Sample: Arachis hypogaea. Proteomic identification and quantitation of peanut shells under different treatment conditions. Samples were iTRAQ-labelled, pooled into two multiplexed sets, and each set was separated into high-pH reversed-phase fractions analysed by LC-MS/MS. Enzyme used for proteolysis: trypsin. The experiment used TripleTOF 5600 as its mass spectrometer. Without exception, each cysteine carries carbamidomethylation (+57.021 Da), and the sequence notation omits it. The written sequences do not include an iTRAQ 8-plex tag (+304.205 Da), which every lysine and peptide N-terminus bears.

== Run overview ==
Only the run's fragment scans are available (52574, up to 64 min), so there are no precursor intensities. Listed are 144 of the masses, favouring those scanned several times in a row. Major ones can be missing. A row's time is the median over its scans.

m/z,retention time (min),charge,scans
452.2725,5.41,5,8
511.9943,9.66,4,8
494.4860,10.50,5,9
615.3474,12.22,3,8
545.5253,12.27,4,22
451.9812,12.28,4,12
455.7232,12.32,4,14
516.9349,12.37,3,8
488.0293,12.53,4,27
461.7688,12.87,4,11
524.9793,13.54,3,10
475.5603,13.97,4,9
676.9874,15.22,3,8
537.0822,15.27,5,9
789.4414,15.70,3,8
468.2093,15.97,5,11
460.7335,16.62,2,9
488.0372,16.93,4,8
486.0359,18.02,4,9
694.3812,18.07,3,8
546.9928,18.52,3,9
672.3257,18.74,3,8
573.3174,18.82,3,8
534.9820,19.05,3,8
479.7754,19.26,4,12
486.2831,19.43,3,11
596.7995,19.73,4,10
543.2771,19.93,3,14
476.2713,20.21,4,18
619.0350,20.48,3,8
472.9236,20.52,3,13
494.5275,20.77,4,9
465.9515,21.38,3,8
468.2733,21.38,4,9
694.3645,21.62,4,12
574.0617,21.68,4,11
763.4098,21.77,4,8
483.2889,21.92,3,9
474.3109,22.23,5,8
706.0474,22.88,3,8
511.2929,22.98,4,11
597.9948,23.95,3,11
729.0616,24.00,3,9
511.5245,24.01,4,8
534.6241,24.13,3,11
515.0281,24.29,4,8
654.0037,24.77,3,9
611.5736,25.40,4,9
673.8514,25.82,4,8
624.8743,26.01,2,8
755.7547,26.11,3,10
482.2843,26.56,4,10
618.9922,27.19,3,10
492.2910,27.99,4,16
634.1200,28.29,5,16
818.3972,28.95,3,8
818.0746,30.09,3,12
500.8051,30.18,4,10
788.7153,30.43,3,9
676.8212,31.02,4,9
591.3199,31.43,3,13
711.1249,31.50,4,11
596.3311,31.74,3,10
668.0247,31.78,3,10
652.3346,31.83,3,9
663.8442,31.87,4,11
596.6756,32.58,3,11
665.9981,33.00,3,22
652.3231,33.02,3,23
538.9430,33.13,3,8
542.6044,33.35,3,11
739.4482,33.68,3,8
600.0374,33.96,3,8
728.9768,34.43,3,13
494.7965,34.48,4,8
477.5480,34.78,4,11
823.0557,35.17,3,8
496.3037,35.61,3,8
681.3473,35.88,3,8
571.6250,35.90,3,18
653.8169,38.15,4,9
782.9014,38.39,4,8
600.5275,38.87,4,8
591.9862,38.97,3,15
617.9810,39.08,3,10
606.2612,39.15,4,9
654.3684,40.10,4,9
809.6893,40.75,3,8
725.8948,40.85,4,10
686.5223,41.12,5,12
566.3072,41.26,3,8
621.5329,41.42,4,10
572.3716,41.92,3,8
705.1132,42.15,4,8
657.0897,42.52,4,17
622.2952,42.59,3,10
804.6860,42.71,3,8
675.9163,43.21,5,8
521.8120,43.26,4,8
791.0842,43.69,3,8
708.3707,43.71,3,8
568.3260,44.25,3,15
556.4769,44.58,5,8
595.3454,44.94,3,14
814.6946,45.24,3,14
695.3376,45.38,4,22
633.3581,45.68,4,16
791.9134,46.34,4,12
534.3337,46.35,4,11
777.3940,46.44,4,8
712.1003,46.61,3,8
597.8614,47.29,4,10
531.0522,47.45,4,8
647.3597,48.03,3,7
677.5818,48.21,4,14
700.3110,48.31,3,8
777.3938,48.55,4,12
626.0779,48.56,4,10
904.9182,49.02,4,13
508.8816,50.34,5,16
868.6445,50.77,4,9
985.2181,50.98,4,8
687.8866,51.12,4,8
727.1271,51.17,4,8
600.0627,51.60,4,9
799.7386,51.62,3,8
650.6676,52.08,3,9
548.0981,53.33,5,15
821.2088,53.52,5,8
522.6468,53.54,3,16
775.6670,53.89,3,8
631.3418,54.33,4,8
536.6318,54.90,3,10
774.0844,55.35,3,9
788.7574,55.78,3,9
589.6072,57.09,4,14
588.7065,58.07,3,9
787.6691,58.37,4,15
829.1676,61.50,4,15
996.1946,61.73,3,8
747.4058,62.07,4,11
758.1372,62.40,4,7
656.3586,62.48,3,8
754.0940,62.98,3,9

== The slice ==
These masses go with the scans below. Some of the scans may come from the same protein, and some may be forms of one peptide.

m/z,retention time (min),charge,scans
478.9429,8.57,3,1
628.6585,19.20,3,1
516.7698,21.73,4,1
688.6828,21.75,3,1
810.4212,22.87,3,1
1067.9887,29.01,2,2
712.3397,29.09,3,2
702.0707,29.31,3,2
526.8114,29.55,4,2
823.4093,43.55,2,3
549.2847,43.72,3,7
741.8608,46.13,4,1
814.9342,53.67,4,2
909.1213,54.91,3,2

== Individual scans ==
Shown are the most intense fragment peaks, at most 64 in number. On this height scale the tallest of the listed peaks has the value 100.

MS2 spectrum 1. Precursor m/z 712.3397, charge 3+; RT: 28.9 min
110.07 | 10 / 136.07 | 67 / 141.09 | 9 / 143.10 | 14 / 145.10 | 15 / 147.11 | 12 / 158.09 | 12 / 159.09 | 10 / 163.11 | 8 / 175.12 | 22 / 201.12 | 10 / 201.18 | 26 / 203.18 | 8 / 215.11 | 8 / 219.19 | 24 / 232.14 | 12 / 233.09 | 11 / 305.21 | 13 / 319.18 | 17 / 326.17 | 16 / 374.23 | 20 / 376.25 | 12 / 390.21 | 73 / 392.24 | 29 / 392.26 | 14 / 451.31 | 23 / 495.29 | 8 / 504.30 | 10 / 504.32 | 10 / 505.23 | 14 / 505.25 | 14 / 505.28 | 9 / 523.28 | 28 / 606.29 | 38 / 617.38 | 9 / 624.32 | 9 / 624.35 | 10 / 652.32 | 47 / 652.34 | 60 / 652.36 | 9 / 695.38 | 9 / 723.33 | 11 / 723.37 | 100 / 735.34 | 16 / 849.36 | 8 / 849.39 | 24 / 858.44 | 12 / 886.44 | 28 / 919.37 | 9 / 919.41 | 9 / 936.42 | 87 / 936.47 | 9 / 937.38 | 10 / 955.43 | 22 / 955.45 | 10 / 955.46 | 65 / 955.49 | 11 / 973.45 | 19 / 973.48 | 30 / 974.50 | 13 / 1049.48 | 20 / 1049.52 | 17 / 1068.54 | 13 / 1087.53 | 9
Labelled peaks: y1 +R (175.12), y2 +G (232.14), y3 +S (319.18), y4 +A (390.21), y5 +D (505.23), y6 +T (606.29), y7 +E (735.34), y8 +N (849.36), y9 +S (936.42), y10 +L (1049.48), b1 +S (392.24), b2 +M (523.28), b3 +E (652.32), b4 +A (723.37), b5 +Y (886.44), b6 +S (973.45), y1-NH3 (158.09), y2-NH3 (215.11), y9-NH3 (919.37), b2-H2O (505.28), b6-H2O (955.45), b7-H2O (1068.54), a2 (495.29), a3 (624.32), internal SL (201.12), imm Y (136.07), tag ion (305.21)
Candidates, best first:
#1 SMEAYSLLSNETDASGR (very high, 99%)
Source protein: Agmatine deiminase (Ahy_A01g000271, A0A445EJP7)

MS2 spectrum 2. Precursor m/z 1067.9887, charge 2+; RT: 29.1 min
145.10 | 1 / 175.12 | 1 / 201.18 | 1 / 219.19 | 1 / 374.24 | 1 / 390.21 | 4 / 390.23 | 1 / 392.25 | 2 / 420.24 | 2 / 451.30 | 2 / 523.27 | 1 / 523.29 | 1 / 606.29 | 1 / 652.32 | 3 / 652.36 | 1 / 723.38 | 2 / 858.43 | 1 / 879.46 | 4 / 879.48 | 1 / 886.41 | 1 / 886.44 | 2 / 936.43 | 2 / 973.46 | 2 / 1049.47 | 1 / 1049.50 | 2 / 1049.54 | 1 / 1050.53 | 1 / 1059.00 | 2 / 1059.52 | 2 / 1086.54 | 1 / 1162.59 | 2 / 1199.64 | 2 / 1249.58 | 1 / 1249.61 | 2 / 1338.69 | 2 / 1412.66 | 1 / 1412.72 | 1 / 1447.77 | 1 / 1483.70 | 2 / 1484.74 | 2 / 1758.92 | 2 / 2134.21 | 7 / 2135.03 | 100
Same neutral mass as scan 1, in a different charge state and at about the same time. The peaks in common include that scan's b4, b5, b6, y1, y4, y6, y9 and y10.
Labelled peaks: y1 +R (175.12), y4 +ASG (390.21), y6 +TD (606.29), y9 +SNE (936.43), y10 +L (1049.50), y11 +L (1162.59), y12 +S (1249.61), y13 +Y (1412.66), y14 +A (1483.70), b1 +S (392.25), b2 +M (523.29), b3 +E (652.32), b4 +A (723.38), b5 +Y (886.44), b6 +S (973.46), b7 +L (1086.54), b8 +L (1199.64), precursor-H2O++ (1059.00), precursor-NH3++ (1059.52), precursor (2135.03)
Candidates, best first:
#1 SMEAYSLLSNETDASGR (very high, 99%)
Source protein: Agmatine deiminase (Ahy_A01g000271, A0A445EJP7)

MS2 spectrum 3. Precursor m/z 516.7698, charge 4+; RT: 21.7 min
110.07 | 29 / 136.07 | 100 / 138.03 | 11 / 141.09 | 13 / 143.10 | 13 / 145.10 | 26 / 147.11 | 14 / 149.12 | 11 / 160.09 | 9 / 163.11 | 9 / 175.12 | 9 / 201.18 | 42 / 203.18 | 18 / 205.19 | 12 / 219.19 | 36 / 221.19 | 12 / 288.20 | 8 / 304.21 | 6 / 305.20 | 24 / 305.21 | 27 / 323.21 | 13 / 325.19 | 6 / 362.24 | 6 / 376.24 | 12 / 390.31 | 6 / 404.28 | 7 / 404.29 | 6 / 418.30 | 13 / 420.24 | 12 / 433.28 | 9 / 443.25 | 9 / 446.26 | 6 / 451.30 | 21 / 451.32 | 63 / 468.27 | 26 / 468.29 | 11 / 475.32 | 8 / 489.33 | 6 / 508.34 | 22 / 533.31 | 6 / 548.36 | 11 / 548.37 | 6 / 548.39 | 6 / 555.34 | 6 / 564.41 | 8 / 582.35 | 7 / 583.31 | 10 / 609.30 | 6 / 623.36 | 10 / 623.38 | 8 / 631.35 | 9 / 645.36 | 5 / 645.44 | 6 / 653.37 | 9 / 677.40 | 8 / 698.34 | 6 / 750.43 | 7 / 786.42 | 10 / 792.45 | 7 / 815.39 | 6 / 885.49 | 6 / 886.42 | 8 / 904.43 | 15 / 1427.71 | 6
Labelled peaks: y1 +K (451.32), y2 +G (508.34), y3 +N(+0.98) (623.36), y4 +Y (786.42), y5 +V (885.49), y5++ (443.25), b1 +Y (468.27), b2 +Y (631.35), b5 +N(+0.98)SA (904.43), b4-H2O (815.39), b5-H2O (886.42), imm Y (136.07), tag ion (305.21)
Candidates, best first:
#1 YYN(+0.98)SAFQVYN(+0.98)GK (high, 95%)
Source protein: Subtilisin-like protease (Ahy_A04g017840, A0A445DC69)

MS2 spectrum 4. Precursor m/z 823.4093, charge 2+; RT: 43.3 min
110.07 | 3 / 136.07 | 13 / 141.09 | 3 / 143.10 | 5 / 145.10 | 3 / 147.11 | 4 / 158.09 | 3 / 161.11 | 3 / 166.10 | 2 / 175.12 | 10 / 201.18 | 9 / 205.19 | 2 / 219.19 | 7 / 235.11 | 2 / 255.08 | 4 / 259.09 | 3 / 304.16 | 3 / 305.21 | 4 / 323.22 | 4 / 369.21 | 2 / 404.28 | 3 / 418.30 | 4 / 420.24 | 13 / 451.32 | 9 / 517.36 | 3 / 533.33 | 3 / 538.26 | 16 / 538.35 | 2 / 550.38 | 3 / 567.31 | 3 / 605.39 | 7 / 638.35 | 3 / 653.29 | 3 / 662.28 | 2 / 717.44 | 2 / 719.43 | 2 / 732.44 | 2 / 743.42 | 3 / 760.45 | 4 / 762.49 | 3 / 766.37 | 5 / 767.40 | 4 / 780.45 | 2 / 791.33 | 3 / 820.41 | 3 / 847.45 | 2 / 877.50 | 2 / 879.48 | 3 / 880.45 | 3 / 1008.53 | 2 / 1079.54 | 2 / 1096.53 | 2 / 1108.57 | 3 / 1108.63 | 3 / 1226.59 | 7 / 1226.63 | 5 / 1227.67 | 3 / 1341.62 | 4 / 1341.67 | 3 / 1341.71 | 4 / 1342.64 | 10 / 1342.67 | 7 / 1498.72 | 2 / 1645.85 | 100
Labelled peaks: y1 +R (175.12), y2 +E (304.16), y4 +AY (538.26), y5 +D (653.29), y6 +L (766.37), y9 +AEI (1079.54), y10 +F (1226.59), b1 +D (420.24), b2 +F (567.31), b3 +A (638.35), b7 (1108.57), b9 +AY (1342.67), imm Y (136.07)
Candidates, best first:
#1 DFAEILDAYER (very high, 99%)
Source protein: Tryptophan--tRNA ligase, cytoplasmic (Ahy_A09g046200, A0A445BP44)

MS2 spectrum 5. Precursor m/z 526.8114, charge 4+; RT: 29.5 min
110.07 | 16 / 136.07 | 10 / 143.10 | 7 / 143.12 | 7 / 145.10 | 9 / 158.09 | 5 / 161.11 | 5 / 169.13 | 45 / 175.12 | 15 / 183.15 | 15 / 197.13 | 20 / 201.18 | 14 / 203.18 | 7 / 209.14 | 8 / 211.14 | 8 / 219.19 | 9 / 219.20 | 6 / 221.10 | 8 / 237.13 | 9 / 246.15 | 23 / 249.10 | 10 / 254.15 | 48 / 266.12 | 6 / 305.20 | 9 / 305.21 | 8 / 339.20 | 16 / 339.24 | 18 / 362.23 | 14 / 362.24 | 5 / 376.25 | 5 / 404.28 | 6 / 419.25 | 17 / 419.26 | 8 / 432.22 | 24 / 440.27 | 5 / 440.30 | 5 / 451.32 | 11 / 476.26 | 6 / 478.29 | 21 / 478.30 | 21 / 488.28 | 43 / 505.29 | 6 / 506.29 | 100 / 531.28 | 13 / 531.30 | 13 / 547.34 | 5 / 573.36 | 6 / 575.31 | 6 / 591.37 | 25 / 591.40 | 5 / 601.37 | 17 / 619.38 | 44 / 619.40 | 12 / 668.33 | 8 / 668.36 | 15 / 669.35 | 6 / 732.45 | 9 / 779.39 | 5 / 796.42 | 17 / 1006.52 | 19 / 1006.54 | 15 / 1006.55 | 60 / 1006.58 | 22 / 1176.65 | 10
Labelled peaks: y1 +R (175.12), y2 +A (246.15), y4 +GE (432.22), y5 +V (531.28), y6 +H (668.36), y7 +Q (796.42), y9 +PL (1006.54), y11 +GL (1176.65), b1 +G (362.23), b2 +G (419.26), b3 +S (506.29), b4 +I (619.38), b5 +I (732.45), y1-NH3 (158.09), y7-NH3 (779.39), b3-H2O (488.28), b4-H2O (601.37), a3 (478.29), internal PV (197.13), internal HV (237.13), internal PVG (254.15), internal QH (266.12), internal PLQ (339.20), internal PLQH (476.26)
Candidates, best first:
#1 GGSIIPVGLPLQHVGEAR (very high, 99%)
Source protein: DUF5110 domain-containing protein (Ahy_Scaffold1g107315, A0A444WVB5)

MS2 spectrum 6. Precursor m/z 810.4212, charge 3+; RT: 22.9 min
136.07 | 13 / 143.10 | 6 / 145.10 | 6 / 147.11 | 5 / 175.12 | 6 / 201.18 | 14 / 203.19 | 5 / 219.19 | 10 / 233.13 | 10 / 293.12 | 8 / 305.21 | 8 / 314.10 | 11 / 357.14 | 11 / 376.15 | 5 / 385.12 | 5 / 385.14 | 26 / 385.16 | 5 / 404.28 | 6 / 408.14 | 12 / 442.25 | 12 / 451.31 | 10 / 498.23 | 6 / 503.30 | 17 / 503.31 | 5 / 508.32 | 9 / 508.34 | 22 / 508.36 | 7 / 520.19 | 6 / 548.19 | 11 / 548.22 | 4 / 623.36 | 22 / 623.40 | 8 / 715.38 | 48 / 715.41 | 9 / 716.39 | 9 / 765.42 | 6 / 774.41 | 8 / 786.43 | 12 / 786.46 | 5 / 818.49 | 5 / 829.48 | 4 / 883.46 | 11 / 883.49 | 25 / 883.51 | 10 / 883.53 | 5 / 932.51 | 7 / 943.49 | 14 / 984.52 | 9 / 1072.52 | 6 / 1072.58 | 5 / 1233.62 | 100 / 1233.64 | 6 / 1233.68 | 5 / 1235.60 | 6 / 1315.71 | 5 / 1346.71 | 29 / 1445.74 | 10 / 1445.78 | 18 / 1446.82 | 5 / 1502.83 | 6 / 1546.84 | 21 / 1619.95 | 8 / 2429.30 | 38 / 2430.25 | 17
Labelled peaks: y1 +K (451.31), y2 +G (508.34), y3 +N(+0.98) (623.36), y4 +Y (786.43), y5 +P (883.49), y5++ (442.25), y6 +T (984.52), b1 +V (404.28), b5 (932.51), b7 +WD (1233.62), b8 +I (1346.71), b9 +V (1445.78), b10 +T (1546.84), precursor (2429.30), internal PYN(+0.98) (376.15), imm Y (136.07)
Candidates, best first:
#1 VNREEWDIVTPYN(+0.98)GK (very high, 99%)
Source protein: Uncharacterized protein (Ahy_B10g106080, A0A444X9S3)

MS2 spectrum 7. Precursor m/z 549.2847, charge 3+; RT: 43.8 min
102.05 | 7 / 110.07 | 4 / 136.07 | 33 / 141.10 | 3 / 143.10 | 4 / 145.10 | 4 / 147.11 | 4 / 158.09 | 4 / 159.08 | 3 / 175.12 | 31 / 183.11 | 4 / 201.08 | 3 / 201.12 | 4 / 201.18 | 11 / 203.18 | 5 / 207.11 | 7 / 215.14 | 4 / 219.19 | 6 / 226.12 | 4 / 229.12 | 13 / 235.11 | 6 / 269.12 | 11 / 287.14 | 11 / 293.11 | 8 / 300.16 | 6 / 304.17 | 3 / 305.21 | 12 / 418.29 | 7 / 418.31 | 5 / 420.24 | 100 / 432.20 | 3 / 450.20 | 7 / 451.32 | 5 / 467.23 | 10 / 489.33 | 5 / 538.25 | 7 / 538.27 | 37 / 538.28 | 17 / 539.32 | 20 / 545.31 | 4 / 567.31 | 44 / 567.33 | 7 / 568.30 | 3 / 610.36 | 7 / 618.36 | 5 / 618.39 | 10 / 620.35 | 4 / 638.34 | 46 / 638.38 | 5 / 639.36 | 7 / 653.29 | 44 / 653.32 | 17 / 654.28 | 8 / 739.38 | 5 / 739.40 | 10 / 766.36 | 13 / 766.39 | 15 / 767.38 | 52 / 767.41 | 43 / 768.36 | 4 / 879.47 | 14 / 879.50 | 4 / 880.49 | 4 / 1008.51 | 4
Same neutral mass as scan 4, in a different charge state. Recurring here: that scan's b1, b2, b3, y1, y4, y5 and y6.
Labelled peaks: y1 +R (175.12), y3 +YE (467.23), y4 +A (538.27), y5 +D (653.29), y6 +L (766.36), y7 +I (879.47), y8 +E (1008.51), b1 +D (420.24), b2 +F (567.31), b3 +A (638.34), b4 +E (767.38), y1-NH3 (158.09), y2-NH3 (287.14), y3-NH3 (450.20), a2 (539.32), a3 (610.36), internal LD-CO (201.12), internal LD (229.12), internal AY (235.11), internal YE (293.11), internal LDA (300.16), imm E (102.05), imm Y (136.07)
Candidates, best first:
#1 DFAEILDAYER (very high, 99%)
Source protein: Tryptophan--tRNA ligase, cytoplasmic (Ahy_A09g046200, A0A445BP44)

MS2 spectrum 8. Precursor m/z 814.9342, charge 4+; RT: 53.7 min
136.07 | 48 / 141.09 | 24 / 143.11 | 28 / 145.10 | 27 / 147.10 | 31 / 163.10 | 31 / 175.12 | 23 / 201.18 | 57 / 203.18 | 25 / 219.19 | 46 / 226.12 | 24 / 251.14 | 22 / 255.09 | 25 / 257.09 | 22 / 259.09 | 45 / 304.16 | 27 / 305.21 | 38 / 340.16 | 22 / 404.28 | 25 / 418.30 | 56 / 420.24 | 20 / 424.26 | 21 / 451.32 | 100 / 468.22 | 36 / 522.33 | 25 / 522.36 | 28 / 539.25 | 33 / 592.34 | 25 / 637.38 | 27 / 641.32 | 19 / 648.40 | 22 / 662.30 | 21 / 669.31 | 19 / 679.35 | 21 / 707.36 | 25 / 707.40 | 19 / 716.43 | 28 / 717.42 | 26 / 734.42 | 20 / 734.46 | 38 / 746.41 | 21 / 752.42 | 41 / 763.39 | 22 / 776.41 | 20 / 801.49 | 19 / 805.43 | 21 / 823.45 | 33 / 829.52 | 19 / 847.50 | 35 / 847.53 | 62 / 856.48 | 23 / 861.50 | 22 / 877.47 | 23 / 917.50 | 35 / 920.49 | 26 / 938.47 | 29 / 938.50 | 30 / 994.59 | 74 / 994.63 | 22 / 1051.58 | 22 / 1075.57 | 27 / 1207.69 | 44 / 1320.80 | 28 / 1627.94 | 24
Labelled peaks: y1 +K (451.32), y2 +A (522.36), y3 +D (637.38), y4 +N(+0.98) (752.42), y5 +A (823.45), y6 +D (938.47), y7 +I (1051.58), y14++ (920.49), b1 +I (418.30), b6 (847.53), b7 +F (994.59), b9 +VN (1207.69), b10 +L (1320.80), y4-H2O (734.42), y5-H2O (805.43), b5-H2O (716.43), b6-H2O (829.52), internal VNLP (424.26)
Candidates, best first:
#1 ITGASLFVNLPQNQAFSLIDAN(+0.98)DAK (very high, 98%)
Source protein: Subtilisin-like protease (Ahy_A04g017840, A0A445DC69)

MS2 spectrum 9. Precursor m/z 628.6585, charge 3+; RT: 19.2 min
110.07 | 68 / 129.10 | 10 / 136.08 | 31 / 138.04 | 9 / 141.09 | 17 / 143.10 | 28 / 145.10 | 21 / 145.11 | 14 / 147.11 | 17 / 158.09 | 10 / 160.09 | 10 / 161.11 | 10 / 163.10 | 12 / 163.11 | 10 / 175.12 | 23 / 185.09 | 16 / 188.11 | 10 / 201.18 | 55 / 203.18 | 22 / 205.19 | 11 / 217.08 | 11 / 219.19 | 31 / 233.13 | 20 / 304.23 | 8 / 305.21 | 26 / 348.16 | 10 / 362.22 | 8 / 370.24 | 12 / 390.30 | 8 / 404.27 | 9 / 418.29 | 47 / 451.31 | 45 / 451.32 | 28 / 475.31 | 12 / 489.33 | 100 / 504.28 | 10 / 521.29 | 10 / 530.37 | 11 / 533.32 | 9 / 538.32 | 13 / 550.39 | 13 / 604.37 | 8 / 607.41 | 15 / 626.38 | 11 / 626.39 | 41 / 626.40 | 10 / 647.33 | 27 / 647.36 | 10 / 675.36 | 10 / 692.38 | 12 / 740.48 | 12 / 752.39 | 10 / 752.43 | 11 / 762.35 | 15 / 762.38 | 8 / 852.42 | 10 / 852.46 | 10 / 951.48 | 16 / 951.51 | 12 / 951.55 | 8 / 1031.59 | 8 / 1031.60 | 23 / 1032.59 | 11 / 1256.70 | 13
Labelled peaks: no assignments
Candidates, best first: unassigned

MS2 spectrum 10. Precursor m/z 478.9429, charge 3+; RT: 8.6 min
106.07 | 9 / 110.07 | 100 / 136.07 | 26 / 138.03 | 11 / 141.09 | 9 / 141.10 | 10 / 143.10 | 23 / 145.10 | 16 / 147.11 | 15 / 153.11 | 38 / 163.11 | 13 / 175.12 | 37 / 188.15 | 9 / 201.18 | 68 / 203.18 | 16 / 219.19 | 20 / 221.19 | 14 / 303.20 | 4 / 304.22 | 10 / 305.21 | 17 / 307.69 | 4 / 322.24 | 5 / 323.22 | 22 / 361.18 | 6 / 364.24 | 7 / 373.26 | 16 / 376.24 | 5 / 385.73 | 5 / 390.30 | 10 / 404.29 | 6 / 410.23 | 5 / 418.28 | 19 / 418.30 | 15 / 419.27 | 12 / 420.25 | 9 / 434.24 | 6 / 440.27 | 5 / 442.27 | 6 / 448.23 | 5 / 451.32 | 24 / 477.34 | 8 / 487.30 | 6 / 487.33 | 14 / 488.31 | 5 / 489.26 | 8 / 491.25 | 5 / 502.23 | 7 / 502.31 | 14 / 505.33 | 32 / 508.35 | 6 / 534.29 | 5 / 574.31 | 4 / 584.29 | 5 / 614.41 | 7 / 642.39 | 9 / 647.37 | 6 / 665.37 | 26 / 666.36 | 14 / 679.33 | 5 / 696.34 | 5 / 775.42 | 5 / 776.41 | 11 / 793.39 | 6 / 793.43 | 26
Labelled peaks: y1 +R (175.12), y3 +VV (373.26), y4 +E (502.31), y5 +Y (665.37), y6 +Q (793.43), b1 +I (418.30), b2 +S (505.33), b3 +H (642.39), b4++ +Q (385.73), y6-H2O (775.42), a1 (390.30), a2 (477.34), internal YEVV (491.25), imm H (110.07), tag ion (305.21)
Candidates, best first:
#1 ISHQYEVVR (very high, 99%)
Source protein: DUF5110 domain-containing protein (Ahy_Scaffold1g107315, A0A444WVB5)

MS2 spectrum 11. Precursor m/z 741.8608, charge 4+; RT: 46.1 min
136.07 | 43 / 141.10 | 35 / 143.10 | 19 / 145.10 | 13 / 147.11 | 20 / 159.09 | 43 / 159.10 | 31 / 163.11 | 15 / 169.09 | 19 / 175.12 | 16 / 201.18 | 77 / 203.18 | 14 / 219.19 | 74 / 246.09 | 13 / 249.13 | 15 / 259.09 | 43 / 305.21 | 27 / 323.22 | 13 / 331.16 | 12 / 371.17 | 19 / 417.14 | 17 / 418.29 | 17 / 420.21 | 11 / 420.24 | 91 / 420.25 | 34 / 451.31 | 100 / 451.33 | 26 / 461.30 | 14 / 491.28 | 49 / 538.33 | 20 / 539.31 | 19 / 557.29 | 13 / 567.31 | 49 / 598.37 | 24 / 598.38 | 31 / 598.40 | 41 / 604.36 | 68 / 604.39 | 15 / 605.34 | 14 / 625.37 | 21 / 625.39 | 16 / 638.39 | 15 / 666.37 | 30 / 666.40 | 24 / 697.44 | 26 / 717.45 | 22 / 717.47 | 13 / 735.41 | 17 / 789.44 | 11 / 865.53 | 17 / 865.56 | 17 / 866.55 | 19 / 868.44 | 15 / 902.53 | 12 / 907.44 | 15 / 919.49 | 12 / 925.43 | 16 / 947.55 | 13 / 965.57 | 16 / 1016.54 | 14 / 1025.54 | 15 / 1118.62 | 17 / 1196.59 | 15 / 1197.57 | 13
Labelled peaks: y1 +K (451.31), y2 +F (598.38), y3 +V (697.44), y5 +PA (865.53), b1 +D (420.24), b2 +F (567.31), b3 +V (666.37), b5 +SN(+0.98) (868.44), b6 +G (925.43), b9 +VDG (1196.59), b4-H2O (735.41), b6-H2O (907.44), a2 (539.31), a3 (638.39), imm W (159.09)
Candidates, best first:
#1 DFVSN(+0.98)GVDGIWNDMNEPAVFK picked at isotope +1 (very low, 30%)
#2 DFVSN(+0.98)GVDGIWN(+0.98)DMNEPAVFK (very low, 25%)
#3 DFVSN(+0.98)GVDGIWNDMN(+0.98)EPAVFK (very low, 20%)
Source protein: DUF5110 domain-containing protein (Ahy_Scaffold1g107315, A0A444WVB5), if the peptide is right

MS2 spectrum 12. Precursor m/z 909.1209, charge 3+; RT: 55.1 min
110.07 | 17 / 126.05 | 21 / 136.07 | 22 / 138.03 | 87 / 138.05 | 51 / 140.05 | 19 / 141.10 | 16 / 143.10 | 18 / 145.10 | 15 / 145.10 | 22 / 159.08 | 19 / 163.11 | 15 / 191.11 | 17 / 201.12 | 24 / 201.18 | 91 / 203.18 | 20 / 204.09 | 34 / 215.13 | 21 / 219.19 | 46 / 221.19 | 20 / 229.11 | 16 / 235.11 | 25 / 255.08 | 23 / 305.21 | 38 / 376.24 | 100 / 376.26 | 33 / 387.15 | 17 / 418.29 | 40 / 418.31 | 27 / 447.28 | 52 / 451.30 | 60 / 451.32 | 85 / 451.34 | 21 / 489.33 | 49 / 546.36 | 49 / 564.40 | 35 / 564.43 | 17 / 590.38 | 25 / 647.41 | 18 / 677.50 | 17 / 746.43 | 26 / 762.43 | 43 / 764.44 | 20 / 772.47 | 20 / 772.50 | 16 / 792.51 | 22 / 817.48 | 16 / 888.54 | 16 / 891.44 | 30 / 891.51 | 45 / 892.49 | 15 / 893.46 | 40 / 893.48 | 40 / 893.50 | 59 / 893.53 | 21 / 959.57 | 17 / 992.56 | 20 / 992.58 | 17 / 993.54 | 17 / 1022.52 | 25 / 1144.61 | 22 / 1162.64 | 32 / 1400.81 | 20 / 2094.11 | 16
Labelled peaks: b1 +A (376.24), b2 +A (447.28), b3 +V (546.36), b4 +T (647.41), b5 +D (762.43), b7 +EM (1022.52), imm H (110.07), tag ion (305.21)
Candidates, best first:
#1 AAVTDEMVDAFMAVRPLPHM(+15.99)FG (low, 45%)
#2 AAVTDEMVDAFM(+15.99)AVRPLPHMFG (low, 40%)
Source protein: Tryptophan--tRNA ligase, cytoplasmic (Ahy_A09g046200, A0A445BP44)

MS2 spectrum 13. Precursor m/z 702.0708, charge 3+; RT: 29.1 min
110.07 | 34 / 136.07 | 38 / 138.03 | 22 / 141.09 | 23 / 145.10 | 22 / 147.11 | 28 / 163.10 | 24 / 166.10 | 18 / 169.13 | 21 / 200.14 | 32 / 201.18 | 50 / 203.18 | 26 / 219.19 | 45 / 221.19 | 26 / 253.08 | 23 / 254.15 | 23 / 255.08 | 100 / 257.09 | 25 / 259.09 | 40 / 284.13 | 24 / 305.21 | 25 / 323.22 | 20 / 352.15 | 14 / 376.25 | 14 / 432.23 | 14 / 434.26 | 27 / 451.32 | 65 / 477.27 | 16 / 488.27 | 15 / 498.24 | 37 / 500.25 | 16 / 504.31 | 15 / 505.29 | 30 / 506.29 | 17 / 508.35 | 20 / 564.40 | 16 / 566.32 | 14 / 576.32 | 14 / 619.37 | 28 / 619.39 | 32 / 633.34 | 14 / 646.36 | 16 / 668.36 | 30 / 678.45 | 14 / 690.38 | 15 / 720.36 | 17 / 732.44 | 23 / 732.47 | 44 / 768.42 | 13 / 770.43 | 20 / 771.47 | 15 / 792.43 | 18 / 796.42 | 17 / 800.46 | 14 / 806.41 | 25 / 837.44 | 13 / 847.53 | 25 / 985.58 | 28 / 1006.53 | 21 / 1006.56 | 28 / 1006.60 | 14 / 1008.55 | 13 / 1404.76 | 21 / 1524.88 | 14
Same neutral mass as scan 5, at another charge and at about the same time. The peaks in common include that scan's b3, b4, y4, y6, y7 and y9.
Labelled peaks: y4 (432.23), y6 +HV (668.36), y7 +Q (796.42), y9 +PL (1006.53), b3 +GGS (506.29), b4 +I (619.37), b5 +I (732.47), imm H (110.07)
Candidates, best first:
#1 GGSIIPVGLPLQHVGEAR (moderate, 65%)
Source protein: DUF5110 domain-containing protein (Ahy_Scaffold1g107315, A0A444WVB5), if the peptide is right

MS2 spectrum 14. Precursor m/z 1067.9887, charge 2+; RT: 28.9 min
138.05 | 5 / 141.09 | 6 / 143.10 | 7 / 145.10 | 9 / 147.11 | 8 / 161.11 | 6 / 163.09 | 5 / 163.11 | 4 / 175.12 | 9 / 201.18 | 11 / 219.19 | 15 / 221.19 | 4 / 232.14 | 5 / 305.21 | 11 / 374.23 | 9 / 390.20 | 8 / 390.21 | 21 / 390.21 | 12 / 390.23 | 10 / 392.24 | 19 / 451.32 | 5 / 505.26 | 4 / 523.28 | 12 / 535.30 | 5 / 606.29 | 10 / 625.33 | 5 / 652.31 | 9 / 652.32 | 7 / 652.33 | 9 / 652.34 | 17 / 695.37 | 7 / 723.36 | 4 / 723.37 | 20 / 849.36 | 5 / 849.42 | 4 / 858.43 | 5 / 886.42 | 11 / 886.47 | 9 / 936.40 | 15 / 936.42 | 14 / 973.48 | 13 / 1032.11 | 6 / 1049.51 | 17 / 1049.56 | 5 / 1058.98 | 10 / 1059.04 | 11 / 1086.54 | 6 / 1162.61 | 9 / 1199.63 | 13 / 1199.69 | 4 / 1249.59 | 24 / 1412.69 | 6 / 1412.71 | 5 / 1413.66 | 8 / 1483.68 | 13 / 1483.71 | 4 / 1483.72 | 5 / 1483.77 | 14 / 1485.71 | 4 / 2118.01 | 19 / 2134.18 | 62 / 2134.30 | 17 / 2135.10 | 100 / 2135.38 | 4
Same precursor as scan 2 and at about the same time. Recurring here: scan 2's b6, b7, b8, y1, y4, y6, y12 and y14.
Labelled peaks: y1 +R (175.12), y2 +G (232.14), y4 +AS (390.21), y6 +TD (606.29), y8 +NE (849.36), y9 +S (936.40), y12 +SLL (1249.59), y13 +Y (1412.69), y14 +A (1483.71), b1 +S (392.24), b2 +M (523.28), b3 +E (652.33), b4 +A (723.37), b5 +Y (886.42), b6 +S (973.48), b7 +L (1086.54), b8 +L (1199.63), a4 (695.37), a5 (858.43)
Candidates, best first:
#1 SMEAYSLLSNETDASGR (very high, 99%)
Source protein: Agmatine deiminase (Ahy_A01g000271, A0A445EJP7)

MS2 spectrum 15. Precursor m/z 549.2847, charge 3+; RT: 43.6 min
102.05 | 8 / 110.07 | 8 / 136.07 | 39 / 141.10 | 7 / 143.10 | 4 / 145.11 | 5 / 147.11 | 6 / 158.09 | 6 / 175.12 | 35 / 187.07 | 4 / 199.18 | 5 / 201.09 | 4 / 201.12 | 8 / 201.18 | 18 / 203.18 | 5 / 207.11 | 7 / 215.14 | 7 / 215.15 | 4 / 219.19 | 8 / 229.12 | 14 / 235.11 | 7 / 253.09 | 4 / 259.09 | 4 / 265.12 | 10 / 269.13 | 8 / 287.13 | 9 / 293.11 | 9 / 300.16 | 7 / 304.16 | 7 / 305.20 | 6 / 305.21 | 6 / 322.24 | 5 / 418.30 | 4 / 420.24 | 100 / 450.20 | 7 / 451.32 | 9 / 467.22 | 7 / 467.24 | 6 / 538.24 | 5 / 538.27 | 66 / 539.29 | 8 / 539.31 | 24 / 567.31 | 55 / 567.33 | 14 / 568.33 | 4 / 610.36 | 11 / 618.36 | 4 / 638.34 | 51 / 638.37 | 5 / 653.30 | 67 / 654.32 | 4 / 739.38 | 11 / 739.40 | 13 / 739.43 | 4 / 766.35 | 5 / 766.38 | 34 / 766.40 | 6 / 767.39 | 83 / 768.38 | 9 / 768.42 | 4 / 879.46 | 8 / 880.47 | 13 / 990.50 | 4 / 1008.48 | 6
Same precursor as scan 7 and at about the same time. Shared peaks include that scan's b3, b4, y1, y3, y4, y5, y6 and y7.
Labelled peaks: y1 +R (175.12), y2 +E (304.16), y3 +Y (467.22), y4 +A (538.27), y5 +D (653.30), y6 +L (766.38), y7 +I (879.46), y8 +E (1008.48), b1 +D (420.24), b2 +F (567.31), b3 +A (638.34), b4 +E (767.39), b5 +I (880.47), y1-NH3 (158.09), y2-NH3 (287.13), y3-NH3 (450.20), y8-H2O (990.50), a2 (539.31), a3 (610.36), internal DA (187.07), internal AE (201.09), internal LD-CO (201.12), internal LD (229.12), internal AY (235.11), internal YE-CO (265.12), internal YE (293.11), internal LDA (300.16), imm Y (136.07), tag ion (305.21)
Candidates, best first:
#1 DFAEILDAYER (very high, 99%)
Source protein: Tryptophan--tRNA ligase, cytoplasmic (Ahy_A09g046200, A0A445BP44)

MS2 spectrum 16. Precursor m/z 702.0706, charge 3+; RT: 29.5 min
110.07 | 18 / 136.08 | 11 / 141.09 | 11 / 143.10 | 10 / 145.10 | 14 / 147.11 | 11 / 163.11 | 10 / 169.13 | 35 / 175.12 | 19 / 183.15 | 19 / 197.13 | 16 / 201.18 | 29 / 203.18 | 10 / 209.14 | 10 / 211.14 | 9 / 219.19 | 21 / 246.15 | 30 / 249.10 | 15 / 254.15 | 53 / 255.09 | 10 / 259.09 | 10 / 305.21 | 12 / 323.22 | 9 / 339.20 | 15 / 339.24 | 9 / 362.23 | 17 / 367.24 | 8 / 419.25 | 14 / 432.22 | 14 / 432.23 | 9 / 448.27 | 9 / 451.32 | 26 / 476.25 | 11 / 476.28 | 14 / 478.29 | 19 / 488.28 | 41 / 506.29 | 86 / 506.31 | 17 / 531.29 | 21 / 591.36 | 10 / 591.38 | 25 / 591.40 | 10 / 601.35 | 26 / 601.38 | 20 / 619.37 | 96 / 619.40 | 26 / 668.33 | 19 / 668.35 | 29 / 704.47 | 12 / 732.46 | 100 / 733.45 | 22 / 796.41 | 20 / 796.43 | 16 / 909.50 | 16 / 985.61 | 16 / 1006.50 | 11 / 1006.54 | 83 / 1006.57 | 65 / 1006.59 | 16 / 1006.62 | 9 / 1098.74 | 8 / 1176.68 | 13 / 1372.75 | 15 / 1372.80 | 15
Same neutral mass as scan 5, at another charge and at about the same time. Shared peaks include scan 5's b5, y1, y2, y4, y5, y6, y7 and y9.
Labelled peaks: y1 +R (175.12), y2 +A (246.15), y4 +GE (432.22), y5 +V (531.29), y6 +H (668.35), y7 +Q (796.41), y8 +L (909.50), y9 +P (1006.54), y13 (1372.75), b1 +G (362.23), b2 +G (419.25), b3 +S (506.29), b4 +I (619.37), b5 +I (732.46), b8 +PVG (985.61), b3-H2O (488.28), a3 (478.29), a4 (591.38), a5 (704.47), internal PV-CO (169.13), internal IP-CO (183.15), internal PV (197.13), internal IP (211.14), internal PVG (254.15), internal PLQ (339.20), tag ion (305.21)
Candidates, best first:
#1 GGSIIPVGLPLQHVGEAR (very high, 99%)
Source protein: DUF5110 domain-containing protein (Ahy_Scaffold1g107315, A0A444WVB5)

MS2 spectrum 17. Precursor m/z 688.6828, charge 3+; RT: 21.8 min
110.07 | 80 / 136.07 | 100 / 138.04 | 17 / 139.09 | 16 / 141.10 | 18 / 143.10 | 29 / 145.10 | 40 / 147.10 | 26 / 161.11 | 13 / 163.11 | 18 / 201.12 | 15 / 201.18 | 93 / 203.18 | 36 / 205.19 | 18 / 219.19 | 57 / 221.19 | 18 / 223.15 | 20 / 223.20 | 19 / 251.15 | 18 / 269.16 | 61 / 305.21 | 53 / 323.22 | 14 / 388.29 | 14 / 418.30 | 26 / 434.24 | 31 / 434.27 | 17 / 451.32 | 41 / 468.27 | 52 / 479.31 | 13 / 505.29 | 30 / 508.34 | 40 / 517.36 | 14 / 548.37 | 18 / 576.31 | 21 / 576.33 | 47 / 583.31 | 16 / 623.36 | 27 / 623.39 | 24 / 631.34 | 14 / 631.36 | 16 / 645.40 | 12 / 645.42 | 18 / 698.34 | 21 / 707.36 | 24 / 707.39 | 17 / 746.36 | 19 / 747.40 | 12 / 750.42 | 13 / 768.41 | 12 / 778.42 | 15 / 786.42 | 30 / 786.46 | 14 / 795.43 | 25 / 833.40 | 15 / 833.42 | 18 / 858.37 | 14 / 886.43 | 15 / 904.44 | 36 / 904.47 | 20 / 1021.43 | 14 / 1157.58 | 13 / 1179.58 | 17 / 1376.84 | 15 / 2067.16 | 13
Same neutral mass as scan 3, in a different charge state and at about the same time. Recurring here: that scan's b1, b2, b5, y1, y2, y3 and y4.
Labelled peaks: y1 +K (451.32), y2 +G (508.34), y3 +N(+0.98) (623.36), y4 +Y (786.42), b1 +Y (468.27), b2 +Y (631.34), b3 +N(+0.98) (746.36), b4 +S (833.40), b5 +A (904.44), b7 +FQ (1179.58), b5-H2O (886.43), imm Y (136.07), tag ion (305.21)
Candidates, best first:
#1 YYN(+0.98)SAFQVYN(+0.98)GK (very high, 99%)
Source protein: Subtilisin-like protease (Ahy_A04g017840, A0A445DC69)

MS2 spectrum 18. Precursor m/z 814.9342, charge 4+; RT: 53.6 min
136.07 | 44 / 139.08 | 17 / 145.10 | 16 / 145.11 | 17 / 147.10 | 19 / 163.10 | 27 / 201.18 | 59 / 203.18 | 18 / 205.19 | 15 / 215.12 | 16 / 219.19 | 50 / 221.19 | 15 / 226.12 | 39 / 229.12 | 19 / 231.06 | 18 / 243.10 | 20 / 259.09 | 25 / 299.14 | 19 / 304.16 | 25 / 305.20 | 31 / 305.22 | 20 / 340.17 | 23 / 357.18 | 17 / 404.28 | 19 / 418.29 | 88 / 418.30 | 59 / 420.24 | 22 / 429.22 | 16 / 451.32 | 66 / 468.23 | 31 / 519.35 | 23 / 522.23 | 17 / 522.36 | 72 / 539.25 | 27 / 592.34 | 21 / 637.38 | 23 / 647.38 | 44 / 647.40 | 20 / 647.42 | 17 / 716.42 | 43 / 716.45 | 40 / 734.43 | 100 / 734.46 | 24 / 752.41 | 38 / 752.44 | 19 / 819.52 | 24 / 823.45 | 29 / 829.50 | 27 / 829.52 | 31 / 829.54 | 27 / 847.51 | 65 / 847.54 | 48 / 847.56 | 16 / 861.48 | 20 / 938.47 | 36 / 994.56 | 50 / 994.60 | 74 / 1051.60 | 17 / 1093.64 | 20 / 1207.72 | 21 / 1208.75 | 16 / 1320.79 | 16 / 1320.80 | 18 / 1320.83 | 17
The same precursor as scan 8 and at about the same time. Recurring here: that scan's b7, b10, y1, y2, y3, y4, y5 and y6.
Labelled peaks: y1 +K (451.32), y2 +A (522.36), y3 +D (637.38), y4 +N(+0.98) (752.41), y5 +A (823.45), y6 +D (938.47), b1 +I (418.30), b2 +T (519.35), b4 +GA (647.40), b5 +S (734.43), b6 +L (847.51), b7 +F (994.60), b8 +V (1093.64), b10 +NL (1320.79), b5-H2O (716.42), b6-H2O (829.50)
Candidates, best first:
#1 ITGASLFVNLPQNQAFSLIDAN(+0.98)DAK (very high, 99%)
Source protein: Subtilisin-like protease (Ahy_A04g017840, A0A445DC69)

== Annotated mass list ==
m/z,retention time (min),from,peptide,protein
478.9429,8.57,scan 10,ISHQYEVVR,DUF5110 domain-containing protein (A0A444WVB5)
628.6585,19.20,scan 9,unknown,-
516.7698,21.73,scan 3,YYN(+0.98)SAFQVYN(+0.98)GK,Subtilisin-like protease (A0A445DC69)
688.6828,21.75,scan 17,YYN(+0.98)SAFQVYN(+0.98)GK,Subtilisin-like protease (A0A445DC69)
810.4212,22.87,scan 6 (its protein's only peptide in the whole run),VNREEWDIVTPYN(+0.98)GK,Uncharacterized protein (A0A444X9S3) (rests on one peptide)
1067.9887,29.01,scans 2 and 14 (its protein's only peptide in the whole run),SMEAYSLLSNETDASGR,Agmatine deiminase (A0A445EJP7) (rests on one peptide)
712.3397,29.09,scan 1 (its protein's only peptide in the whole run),SMEAYSLLSNETDASGR,Agmatine deiminase (A0A445EJP7) (rests on one peptide)
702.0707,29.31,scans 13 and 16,GGSIIPVGLPLQHVGEAR,DUF5110 domain-containing protein (A0A444WVB5)
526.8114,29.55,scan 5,GGSIIPVGLPLQHVGEAR,DUF5110 domain-containing protein (A0A444WVB5)
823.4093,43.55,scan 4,DFAEILDAYER,"Tryptophan--tRNA ligase, cytoplasmic (A0A445BP44)"
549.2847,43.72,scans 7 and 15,DFAEILDAYER,"Tryptophan--tRNA ligase, cytoplasmic (A0A445BP44)"
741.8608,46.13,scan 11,DFVSN(+0.98)GVDGIWNDMNEPAVFK picked at isotope +1 (only a guess),"DUF5110 domain-containing protein (A0A444WVB5), if the peptide is right"
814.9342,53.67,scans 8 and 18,ITGASLFVNLPQNQAFSLIDAN(+0.98)DAK,Subtilisin-like protease (A0A445DC69)
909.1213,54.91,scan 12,AAVTDEMVDAFMAVRPLPHM(+15.99)FG (site uncertain),"Tryptophan--tRNA ligase, cytoplasmic (A0A445BP44)"

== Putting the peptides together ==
- Scans 3, 8, 17 and 18: 2 peptides of Subtilisin-like protease (Ahy_A04g017840, A0A445DC69). These scans cover residues 210-221 and 384-408 of its 808 residues.
- Scans 4, 7, 12 and 15: 2 peptides of Tryptophan--tRNA ligase, cytoplasmic (Ahy_A09g046200, A0A445BP44). These scans cover residues 85-95 and 391-412 of its 412 residues.
- Scans 5, 10 and 16: 2 peptides of DUF5110 domain-containing protein (Ahy_Scaffold1g107315, A0A444WVB5). These scans cover residues 649-666 and 1028-1036 of its 1038 residues. Scans 11 and 13 may belong here too.